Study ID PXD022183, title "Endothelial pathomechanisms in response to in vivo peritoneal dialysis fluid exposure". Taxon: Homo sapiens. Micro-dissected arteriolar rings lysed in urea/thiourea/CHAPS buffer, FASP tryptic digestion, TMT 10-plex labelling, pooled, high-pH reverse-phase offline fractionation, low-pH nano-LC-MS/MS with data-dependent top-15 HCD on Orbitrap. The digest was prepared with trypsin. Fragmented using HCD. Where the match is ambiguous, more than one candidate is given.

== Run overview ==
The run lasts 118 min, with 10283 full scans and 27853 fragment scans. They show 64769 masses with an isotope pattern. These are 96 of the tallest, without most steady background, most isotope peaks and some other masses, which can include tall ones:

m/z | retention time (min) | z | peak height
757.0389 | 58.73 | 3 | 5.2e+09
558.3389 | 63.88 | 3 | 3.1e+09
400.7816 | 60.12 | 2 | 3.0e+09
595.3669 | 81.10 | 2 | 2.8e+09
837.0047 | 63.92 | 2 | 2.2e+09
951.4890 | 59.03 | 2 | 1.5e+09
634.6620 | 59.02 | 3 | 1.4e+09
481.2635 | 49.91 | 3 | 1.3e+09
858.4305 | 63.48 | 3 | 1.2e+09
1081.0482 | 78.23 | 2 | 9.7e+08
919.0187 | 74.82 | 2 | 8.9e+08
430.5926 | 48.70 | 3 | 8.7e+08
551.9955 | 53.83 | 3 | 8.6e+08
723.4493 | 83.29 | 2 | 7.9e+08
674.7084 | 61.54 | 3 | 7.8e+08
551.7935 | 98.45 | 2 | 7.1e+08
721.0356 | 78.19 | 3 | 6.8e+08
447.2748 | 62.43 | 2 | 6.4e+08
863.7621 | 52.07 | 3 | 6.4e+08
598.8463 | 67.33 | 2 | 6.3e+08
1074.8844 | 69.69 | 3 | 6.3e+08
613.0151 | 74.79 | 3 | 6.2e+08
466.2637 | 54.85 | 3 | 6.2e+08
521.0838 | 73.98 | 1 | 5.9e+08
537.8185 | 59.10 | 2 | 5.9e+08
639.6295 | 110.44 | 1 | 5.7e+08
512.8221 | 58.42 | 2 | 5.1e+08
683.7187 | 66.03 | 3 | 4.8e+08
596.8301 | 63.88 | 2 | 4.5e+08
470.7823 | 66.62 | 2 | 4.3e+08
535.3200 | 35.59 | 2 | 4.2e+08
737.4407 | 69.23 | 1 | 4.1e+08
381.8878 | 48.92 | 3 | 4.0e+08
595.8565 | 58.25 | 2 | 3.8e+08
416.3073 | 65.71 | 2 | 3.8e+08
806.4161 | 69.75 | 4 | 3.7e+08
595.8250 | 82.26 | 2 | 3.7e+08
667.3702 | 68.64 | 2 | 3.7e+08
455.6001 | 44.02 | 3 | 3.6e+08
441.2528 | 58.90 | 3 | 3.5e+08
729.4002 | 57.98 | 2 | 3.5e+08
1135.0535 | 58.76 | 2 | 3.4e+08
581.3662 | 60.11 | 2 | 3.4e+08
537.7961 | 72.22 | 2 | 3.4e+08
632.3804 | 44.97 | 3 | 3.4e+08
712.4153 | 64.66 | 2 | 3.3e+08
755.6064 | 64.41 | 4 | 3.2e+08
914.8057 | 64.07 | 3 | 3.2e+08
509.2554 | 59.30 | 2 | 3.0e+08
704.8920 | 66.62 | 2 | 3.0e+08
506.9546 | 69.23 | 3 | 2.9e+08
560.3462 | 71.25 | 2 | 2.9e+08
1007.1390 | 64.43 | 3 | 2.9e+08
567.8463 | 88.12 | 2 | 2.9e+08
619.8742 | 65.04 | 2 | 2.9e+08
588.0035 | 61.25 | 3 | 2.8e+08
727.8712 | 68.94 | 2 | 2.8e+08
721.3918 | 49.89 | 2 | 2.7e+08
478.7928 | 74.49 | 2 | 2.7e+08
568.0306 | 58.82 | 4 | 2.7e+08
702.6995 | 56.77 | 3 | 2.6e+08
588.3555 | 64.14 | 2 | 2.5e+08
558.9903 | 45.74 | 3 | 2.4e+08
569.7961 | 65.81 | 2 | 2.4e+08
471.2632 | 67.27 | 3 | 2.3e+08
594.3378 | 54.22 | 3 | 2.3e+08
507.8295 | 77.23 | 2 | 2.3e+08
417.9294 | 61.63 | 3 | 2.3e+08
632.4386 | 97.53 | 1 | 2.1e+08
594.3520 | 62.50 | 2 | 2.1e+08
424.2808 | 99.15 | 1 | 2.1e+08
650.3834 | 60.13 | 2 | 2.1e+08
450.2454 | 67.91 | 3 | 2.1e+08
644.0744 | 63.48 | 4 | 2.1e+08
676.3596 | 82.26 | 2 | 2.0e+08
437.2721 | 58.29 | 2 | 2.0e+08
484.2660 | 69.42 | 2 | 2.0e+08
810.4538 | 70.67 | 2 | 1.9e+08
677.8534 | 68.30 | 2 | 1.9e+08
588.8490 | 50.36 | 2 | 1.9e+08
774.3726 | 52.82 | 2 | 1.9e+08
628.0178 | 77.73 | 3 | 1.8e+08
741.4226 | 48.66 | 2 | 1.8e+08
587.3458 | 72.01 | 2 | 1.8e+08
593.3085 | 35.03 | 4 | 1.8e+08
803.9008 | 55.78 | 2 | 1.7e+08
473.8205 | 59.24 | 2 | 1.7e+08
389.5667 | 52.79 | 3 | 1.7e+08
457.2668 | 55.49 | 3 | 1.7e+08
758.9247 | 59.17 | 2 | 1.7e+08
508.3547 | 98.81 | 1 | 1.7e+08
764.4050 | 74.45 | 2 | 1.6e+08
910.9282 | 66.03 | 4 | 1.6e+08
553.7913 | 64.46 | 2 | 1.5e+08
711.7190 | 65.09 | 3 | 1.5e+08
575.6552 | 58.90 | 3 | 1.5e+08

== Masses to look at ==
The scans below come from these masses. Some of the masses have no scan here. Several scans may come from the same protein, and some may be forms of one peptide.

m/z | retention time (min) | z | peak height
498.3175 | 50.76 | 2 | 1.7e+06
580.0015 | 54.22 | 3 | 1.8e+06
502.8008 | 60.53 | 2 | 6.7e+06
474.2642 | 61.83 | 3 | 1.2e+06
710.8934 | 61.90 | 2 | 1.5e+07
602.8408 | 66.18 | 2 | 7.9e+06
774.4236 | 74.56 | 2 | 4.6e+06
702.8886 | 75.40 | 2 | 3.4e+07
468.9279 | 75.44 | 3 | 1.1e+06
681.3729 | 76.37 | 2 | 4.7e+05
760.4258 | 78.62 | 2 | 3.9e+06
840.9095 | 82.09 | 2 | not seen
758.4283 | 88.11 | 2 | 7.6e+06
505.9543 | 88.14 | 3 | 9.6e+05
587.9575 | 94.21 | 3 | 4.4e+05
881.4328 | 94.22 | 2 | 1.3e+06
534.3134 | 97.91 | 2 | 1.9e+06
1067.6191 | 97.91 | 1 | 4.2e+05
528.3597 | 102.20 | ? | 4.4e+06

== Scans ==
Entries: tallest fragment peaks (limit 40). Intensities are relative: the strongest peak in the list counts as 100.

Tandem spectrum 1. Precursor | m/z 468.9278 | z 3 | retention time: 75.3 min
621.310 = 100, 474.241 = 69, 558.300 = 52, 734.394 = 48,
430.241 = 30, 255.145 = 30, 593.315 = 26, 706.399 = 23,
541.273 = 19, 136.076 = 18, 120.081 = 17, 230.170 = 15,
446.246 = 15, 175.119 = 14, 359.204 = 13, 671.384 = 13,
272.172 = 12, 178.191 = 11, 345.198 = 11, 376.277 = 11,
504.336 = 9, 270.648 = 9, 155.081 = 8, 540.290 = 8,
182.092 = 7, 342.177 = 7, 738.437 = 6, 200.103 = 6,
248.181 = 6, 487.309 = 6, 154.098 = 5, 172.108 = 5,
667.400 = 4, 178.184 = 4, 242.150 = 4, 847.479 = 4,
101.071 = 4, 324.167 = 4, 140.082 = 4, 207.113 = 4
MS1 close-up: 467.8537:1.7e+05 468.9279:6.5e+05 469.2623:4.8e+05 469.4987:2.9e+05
Match: (+229.16)-DEFLIQASPR (prob. 99%)
Fragment annotation: 101.071 (imm Q) | 120.081 (imm F) | 172.108 (internal QA-CO) | 175.119 (y(1)) | 200.103 (internal QA) | 207.113 (y(4)-NH3²⁺) | 230.170 (intact tag) | 242.150 (internal IQ) | 255.145 (y(2)-NH3) | 270.648 (y(5)-H2O²⁺) | 272.172 (y(2)) | 342.177 (y(3)-NH3) | 345.198 (b(1)) | 359.204 (y(3)) | 430.241 (y(4)) | 446.246 (a(2)) | 474.241 (b(2)) | 540.290 (y(5)-H2O) | 541.273 (y(5)-NH3) | 558.300 (y(5)) | 593.315 (a(3)) | 621.310 (b(3)) | 671.384 (y(6)) | 706.399 (a(4)) | 734.394 (b(4)) | 847.479 (b(5))

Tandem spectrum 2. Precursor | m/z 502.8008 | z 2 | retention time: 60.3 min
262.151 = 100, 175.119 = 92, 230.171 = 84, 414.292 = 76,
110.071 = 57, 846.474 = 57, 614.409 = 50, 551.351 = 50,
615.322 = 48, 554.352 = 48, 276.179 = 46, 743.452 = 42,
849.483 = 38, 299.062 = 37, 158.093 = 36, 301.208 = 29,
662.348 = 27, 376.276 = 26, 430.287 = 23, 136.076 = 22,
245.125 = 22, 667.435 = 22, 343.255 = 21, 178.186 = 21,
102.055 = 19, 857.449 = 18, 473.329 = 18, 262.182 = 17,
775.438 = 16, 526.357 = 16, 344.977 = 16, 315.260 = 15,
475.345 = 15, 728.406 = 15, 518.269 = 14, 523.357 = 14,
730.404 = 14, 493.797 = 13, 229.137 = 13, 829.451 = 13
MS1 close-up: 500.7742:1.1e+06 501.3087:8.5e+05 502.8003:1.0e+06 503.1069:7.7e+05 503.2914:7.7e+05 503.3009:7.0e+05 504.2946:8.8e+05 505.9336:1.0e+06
Match: (+229.16)-LSALESR (prob. 45%) or (+229.16)-ISALESR (prob. 45%)
The sequence fits with Ile and with Leu.
Fragment annotation, assuming the first: 102.055 (imm E) | 158.093 (y(1)-NH3) | 175.119 (y(1)) | 230.171 (intact tag) | 245.125 (y(2)-NH3) | 262.151 (y(2)) | 315.260 (a(1)) | 343.255 (b(1)) | 430.287 (b(2)) | 473.329 (a(3)) | 493.797 (precursor-H2O²⁺) | 614.409 (b(4)) | 662.348 (y(6)) | 743.452 (b(5))

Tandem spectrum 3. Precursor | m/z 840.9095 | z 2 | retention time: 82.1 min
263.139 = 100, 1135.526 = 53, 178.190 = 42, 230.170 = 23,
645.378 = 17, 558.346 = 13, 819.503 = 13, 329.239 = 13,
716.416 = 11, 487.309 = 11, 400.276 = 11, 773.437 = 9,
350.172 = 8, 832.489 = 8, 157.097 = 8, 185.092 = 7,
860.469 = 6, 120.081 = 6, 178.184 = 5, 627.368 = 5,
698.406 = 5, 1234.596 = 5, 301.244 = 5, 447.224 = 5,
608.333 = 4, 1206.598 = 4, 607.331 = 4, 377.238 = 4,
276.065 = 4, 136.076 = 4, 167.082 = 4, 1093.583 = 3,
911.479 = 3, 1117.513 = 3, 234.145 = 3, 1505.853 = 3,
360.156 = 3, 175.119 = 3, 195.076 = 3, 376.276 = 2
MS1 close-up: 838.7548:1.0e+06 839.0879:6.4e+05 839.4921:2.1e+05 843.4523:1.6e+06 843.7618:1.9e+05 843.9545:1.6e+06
Match: (+229.16)-VASASAGSC(+57.02)DVPSPF (prob. 99%)
Fragment annotation: 120.081 (imm F) | 157.097 (internal PS-CO) | 167.082 (internal PS-H2O) | 185.092 (internal PS) | 230.170 (intact tag) | 263.139 (y(2)) | 276.065 (internal C(+57.02)D) | 301.244 (a(1)) | 329.239 (b(1)) | 350.172 (y(3)) | 400.276 (b(2)) | 447.224 (y(4)) | 487.309 (b(3)) | 558.346 (b(4)) | 627.368 (b(5)-H2O) | 645.378 (b(5)) | 698.406 (b(6)-H2O) | 716.416 (b(6)) | 773.437 (b(7)) | 860.469 (b(8)) | 1117.513 (b(10)-H2O) | 1135.526 (b(10)) | 1206.598 (a(11)) | 1234.596 (b(11))

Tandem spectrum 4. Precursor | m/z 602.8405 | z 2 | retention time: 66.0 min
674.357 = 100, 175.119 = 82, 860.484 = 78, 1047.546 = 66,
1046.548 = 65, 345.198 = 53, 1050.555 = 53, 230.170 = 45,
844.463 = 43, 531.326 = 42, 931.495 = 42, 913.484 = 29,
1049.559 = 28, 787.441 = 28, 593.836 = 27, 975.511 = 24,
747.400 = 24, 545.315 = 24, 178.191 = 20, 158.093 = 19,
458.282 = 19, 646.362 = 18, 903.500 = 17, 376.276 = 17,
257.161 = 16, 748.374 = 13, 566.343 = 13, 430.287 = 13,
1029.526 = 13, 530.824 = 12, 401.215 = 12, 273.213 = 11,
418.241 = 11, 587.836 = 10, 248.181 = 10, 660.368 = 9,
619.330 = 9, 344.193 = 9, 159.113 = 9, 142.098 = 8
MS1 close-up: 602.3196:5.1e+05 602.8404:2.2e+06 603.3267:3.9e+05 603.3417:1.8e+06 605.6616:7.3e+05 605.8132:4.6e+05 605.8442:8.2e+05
Match: (+229.16)-DLSELGSVR (prob. 99%)
Fragment annotation: 158.093 (y(1)-NH3) | 175.119 (y(1)) | 230.170 (intact tag) | 257.161 (y(2)-NH3) | 344.193 (y(3)-NH3) | 345.198 (b(1)) | 401.215 (y(4)-NH3) | 418.241 (y(4)) | 430.287 (a(2)) | 458.282 (b(2)) | 531.326 (y(5)) | 545.315 (b(3)) | 593.836 (precursor-H2O²⁺) | 646.362 (a(4)) | 660.368 (y(6)) | 674.357 (b(4)) | 747.400 (y(7)) | 787.441 (b(5)) | 844.463 (b(6)) | 860.484 (y(8)) | 903.500 (a(7)) | 913.484 (b(7)-H2O) | 931.495 (b(7))

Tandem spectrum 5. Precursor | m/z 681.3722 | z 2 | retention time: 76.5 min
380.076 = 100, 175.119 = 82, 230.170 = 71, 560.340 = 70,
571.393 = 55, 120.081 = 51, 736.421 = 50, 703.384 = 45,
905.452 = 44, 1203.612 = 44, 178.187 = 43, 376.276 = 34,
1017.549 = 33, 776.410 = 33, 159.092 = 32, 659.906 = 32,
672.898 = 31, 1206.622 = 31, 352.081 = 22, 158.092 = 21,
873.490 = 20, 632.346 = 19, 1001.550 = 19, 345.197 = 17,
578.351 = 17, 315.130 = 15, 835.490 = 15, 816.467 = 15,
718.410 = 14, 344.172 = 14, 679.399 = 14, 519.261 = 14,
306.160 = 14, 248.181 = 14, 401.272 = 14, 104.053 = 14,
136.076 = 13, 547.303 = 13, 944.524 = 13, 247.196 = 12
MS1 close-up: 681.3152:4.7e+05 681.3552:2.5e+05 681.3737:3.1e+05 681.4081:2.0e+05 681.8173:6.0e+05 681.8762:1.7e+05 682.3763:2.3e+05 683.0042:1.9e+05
Match: (+229.16)-DSSLALGAGWR (prob. 99%)
Fragment annotation: 158.092 (y(1)-NH3) | 159.092 (imm W) | 175.119 (y(1)) | 230.170 (intact tag) | 344.172 (y(2)-NH3) | 345.197 (b(1)) | 519.261 (b(3)) | 632.346 (b(4)) | 703.384 (b(5)) | 816.467 (b(6)) | 873.490 (b(7)) | 944.524 (b(8)) | 1001.550 (b(9)) | 1017.549 (y(10))

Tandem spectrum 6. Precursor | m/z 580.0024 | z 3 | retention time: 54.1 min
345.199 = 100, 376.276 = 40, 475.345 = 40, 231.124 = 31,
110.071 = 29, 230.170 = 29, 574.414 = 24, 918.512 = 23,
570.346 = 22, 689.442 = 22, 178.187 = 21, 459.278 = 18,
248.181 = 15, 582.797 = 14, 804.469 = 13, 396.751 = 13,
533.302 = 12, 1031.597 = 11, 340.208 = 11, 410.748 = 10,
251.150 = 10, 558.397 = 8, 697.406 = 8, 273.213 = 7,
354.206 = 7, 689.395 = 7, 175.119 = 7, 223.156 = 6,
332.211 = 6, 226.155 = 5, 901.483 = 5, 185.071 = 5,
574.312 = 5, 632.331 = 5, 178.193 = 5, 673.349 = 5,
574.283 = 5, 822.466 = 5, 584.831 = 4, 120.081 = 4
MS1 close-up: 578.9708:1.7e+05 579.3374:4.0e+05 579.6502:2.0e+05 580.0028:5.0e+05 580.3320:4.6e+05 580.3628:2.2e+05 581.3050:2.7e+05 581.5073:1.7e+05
Match: DPK(+229.16)HLNDDVVK(+229.16) (prob. 99%)
Fragment annotation: 110.071 (imm H) | 223.156 (internal HL-CO) | 230.170 (intact tag) | 251.150 (internal HL) | 345.199 (b(4)-H2O²⁺) | 354.206 (b(4)²⁺) | 376.276 (y(1)) | 410.748 (b(5)²⁺) | 475.345 (y(2)) | 570.346 (b(3)) | 574.283 (b(8)-NH3²⁺) | 574.414 (y(3)) | 582.797 (b(8)²⁺) | 584.831 (y(8)²⁺) | 632.331 (b(9)²⁺) | 673.349 (b(10)-NH3²⁺) | 689.395 (b(4)-H2O) | 689.442 (y(4)) | 804.469 (y(5)) | 901.483 (y(6)-NH3) | 918.512 (y(6)) | 1031.597 (y(7))

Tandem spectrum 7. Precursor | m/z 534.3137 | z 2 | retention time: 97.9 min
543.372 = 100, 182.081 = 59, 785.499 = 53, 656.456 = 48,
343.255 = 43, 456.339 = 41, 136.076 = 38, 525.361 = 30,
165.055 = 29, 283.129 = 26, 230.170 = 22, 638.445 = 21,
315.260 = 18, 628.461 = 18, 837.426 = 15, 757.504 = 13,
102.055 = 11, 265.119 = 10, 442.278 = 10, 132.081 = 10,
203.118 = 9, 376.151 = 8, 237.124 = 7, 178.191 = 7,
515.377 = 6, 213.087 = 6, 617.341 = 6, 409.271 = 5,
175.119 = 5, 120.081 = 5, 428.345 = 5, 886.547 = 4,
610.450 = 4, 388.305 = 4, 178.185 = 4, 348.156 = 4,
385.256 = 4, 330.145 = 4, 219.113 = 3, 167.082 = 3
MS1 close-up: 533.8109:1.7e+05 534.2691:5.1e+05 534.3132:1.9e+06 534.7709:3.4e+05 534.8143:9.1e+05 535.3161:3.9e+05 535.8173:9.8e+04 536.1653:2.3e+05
Match: (+229.16)-IISLETY (prob. 99%)
Fragment annotation: 102.055 (imm E) | 136.076 (imm Y) | 182.081 (y(1)) | 230.170 (intact tag) | 265.119 (y(2)-H2O) | 283.129 (y(2)) | 315.260 (a(1)) | 343.255 (b(1)) | 428.345 (a(2)) | 456.339 (b(2)) | 515.377 (a(3)) | 525.361 (b(3)-H2O) | 543.372 (b(3)) | 628.461 (a(4)) | 638.445 (b(4)-H2O) | 656.456 (b(4)) | 757.504 (a(5)) | 785.499 (b(5)) | 886.547 (b(6))

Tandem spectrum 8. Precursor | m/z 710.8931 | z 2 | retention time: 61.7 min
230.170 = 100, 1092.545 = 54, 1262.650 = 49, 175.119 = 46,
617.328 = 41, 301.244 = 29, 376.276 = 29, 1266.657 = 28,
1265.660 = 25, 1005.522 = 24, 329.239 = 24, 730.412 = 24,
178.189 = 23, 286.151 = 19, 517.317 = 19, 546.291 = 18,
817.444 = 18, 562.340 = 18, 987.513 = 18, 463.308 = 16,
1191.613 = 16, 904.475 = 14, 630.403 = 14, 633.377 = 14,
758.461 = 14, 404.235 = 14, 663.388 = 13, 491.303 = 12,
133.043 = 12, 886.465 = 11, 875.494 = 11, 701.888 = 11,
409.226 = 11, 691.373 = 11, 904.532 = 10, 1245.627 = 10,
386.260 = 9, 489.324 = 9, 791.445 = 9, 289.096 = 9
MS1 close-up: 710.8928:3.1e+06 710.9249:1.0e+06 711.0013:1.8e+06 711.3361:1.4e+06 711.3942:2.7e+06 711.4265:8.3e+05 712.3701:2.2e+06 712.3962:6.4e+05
Match: (+229.16)-VGC(+57.02)ALSSTIQR (prob. 99%)
Fragment annotation: 133.043 (imm C(cam)) | 175.119 (y(1)) | 230.170 (intact tag) | 286.151 (y(2)-NH3) | 289.096 (internal GC(+57.02)A) | 301.244 (a(1)) | 329.239 (b(1)) | 386.260 (b(2)) | 546.291 (b(3)) | 617.328 (b(4)) | 691.373 (y(6)) | 701.888 (precursor-H2O²⁺) | 730.412 (b(5)) | 817.444 (b(6)) | 875.494 (y(8)) | 886.465 (b(7)-H2O) | 904.475 (b(7)) | 987.513 (b(8)-H2O) | 1005.522 (b(8)) | 1092.545 (y(10))

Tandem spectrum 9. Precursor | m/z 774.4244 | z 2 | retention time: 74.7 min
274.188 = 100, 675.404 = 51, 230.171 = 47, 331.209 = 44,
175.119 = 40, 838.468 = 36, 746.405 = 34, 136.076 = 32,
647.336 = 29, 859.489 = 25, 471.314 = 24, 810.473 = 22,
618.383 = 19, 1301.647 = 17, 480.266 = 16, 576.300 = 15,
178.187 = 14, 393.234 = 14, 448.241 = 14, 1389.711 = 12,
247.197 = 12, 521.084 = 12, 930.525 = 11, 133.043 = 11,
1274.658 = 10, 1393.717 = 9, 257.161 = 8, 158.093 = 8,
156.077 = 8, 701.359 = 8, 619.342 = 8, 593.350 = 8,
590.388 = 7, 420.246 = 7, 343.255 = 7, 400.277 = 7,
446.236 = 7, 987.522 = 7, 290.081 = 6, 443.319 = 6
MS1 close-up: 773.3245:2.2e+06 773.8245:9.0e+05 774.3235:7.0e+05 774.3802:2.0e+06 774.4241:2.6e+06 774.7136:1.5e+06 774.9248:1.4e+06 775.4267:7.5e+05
Match: (+229.16)-W(+31.99)QAVLAQTDVR (prob. 90%)
Fragment annotation: 158.093 (y(1)-NH3) | 175.119 (y(1)) | 230.171 (intact tag) | 257.161 (y(2)-NH3) | 274.188 (y(2)) | 420.246 (a(1)) | 448.241 (b(1)) | 576.300 (b(2)) | 619.342 (a(3)) | 647.336 (b(3)) | 746.405 (b(4)) | 859.489 (b(5)) | 930.525 (b(6)) | 1274.658 (b(9))

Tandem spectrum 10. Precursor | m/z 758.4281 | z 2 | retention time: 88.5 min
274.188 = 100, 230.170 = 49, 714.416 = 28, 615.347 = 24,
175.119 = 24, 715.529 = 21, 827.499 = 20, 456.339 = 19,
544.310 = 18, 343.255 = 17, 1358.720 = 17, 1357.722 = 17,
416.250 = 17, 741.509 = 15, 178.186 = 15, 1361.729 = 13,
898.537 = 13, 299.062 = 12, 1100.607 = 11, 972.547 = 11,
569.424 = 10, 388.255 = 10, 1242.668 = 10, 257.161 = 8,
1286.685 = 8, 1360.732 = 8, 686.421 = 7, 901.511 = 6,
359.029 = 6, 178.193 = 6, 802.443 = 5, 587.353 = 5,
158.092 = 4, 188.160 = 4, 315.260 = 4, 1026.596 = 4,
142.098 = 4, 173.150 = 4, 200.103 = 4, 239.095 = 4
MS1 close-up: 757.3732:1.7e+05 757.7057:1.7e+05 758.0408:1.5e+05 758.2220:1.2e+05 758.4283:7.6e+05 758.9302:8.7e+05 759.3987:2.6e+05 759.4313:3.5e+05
Against scan 9, this peptide measures about 31.99 Da lighter. The peaks in common include scan 9's y(1) and y(2). Moved by the same mass: scan 9's b(1) to 416.250, b(2) to 544.310, b(3) to 615.347, b(4) to 714.416, b(5) to 827.499.
Match: (+229.16)-WQAVLAQTDVR (prob. 99%)
Fragment annotation: 158.092 (y(1)-NH3) | 175.119 (y(1)) | 200.103 (internal QA) | 230.170 (intact tag) | 257.161 (y(2)-NH3) | 274.188 (y(2)) | 388.255 (a(1)) | 416.250 (b(1)) | 544.310 (b(2)) | 587.353 (a(3)) | 615.347 (b(3)) | 686.421 (a(4)) | 714.416 (b(4)) | 802.443 (y(7)) | 827.499 (b(5)) | 898.537 (b(6)) | 901.511 (y(8)) | 972.547 (y(9)) | 1026.596 (b(7)) | 1100.607 (y(10)) | 1242.668 (b(9))

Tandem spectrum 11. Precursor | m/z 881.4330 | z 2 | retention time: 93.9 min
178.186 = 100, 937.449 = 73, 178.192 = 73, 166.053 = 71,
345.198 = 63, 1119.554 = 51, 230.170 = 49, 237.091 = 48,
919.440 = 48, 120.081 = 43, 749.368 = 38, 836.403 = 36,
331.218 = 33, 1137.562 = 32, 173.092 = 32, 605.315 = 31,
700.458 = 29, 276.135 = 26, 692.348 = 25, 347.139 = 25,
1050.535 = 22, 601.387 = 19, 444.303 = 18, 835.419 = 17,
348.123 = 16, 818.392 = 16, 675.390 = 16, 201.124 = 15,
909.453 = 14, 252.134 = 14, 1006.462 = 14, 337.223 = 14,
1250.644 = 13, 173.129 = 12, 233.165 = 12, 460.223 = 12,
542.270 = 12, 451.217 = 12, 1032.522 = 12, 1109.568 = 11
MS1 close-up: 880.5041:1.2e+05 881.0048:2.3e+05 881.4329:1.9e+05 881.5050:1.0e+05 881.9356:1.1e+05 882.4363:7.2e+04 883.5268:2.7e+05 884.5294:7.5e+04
Match: (+229.16)-DPYSGSTISLFQAM(+15.99) (prob. 99%)
Fragment annotation: 120.081 (imm F) | 166.053 (y(1)) | 173.092 (y(2)-CH4SO) | 173.129 (internal IS-CO) | 201.124 (internal IS) | 230.170 (intact tag) | 237.091 (y(2)) | 276.135 (internal FQ) | 345.198 (b(1)) | 347.139 (y(3)-H2O) | 348.123 (y(3)-NH3) | 605.315 (b(3)) | 692.348 (b(4)) | 749.368 (b(5)) | 818.392 (b(6)-H2O) | 836.403 (b(6)) | 909.453 (a(7)) | 919.440 (b(7)-H2O) | 937.449 (b(7)) | 1032.522 (b(8)-H2O) | 1050.535 (b(8)) | 1109.568 (a(9)) | 1119.554 (b(9)-H2O) | 1137.562 (b(9)) | 1250.644 (b(10))

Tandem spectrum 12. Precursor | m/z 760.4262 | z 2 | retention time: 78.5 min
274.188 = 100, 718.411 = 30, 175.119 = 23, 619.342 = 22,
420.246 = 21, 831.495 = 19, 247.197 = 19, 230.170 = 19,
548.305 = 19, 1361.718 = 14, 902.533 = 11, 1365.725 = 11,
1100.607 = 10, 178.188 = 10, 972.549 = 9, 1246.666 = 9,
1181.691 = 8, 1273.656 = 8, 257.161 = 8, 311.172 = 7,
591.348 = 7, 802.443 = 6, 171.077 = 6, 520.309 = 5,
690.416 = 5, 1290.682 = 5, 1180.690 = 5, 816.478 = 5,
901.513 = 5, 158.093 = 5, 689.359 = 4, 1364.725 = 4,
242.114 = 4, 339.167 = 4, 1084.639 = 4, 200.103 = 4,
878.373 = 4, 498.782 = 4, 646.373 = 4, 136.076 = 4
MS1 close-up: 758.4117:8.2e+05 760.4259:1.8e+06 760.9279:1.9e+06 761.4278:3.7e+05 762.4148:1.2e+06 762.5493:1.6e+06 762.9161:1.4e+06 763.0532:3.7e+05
Compared with scan 10, the neutral mass is about 4.00 Da heavier. The peaks in common include scan 10's y(1), y(2), y(7), y(8), y(9) and y(10). Shifted by that mass: scan 10's b(1) to 420.246, b(2) to 548.305, b(3) to 619.342, b(4) to 718.411, b(5) to 831.495.
Match: (+229.16)-W(+3.99)QAVLAQTDVR (prob. 90%)
Fragment annotation: 158.093 (y(1)-NH3) | 175.119 (y(1)) | 200.103 (internal QA) | 230.170 (intact tag) | 257.161 (y(2)-NH3) | 274.188 (y(2)) | 420.246 (b(1)) | 520.309 (a(2)) | 548.305 (b(2)) | 591.348 (a(3)) | 619.342 (b(3)) | 689.359 (y(6)) | 690.416 (a(4)) | 718.411 (b(4)) | 802.443 (y(7)) | 831.495 (b(5)) | 901.513 (y(8)) | 902.533 (b(6)) | 972.549 (y(9)) | 1100.607 (y(10)) | 1246.666 (b(9))

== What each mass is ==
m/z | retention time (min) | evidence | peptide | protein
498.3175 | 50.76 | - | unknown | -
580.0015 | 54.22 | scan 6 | DPK(+229.16)HLNDDVVK(+229.16) | CAV1
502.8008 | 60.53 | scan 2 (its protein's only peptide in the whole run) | (+229.16)-LSALESR (I or L uncertain) | PRR12 (or a close relative) (rests on one peptide)
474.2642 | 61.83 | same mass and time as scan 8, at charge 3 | (+229.16)-VGC(+57.02)ALSSTIQR | SELENBP1
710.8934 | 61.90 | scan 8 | (+229.16)-VGC(+57.02)ALSSTIQR | SELENBP1
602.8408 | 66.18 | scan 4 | (+229.16)-DLSELGSVR | PLEC
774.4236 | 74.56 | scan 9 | (+229.16)-W(+31.99)QAVLAQTDVR | PLEC
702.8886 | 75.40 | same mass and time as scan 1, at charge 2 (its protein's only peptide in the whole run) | (+229.16)-DEFLIQASPR | RAB7A (rests on one peptide)
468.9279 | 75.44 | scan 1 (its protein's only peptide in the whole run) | (+229.16)-DEFLIQASPR | RAB7A (rests on one peptide)
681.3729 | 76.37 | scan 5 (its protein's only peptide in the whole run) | (+229.16)-DSSLALGAGWR | GUF1 (rests on one peptide)
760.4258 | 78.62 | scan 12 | (+229.16)-W(+3.99)QAVLAQTDVR | PLEC
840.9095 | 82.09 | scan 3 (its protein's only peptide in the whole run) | (+229.16)-VASASAGSC(+57.02)DVPSPF | DBN1 (rests on one peptide)
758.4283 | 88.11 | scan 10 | (+229.16)-WQAVLAQTDVR | PLEC
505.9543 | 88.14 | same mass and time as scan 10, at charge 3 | (+229.16)-WQAVLAQTDVR | PLEC
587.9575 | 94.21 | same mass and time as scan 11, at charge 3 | (+229.16)-DPYSGSTISLFQAM(+15.99) | PLEC
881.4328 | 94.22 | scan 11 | (+229.16)-DPYSGSTISLFQAM(+15.99) | PLEC
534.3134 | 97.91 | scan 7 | (+229.16)-IISLETY | PLEC
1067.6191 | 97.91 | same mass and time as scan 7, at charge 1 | (+229.16)-IISLETY | PLEC
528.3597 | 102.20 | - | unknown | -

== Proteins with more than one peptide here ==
- Scans 4, 7, 9, 10, 11 and 12: 4 peptides of Plectin (PLEC, Q15149). These scans cover residues 1325-1335, 3477-3485, 3575-3588 and 3794-3800 of its 4684 residues.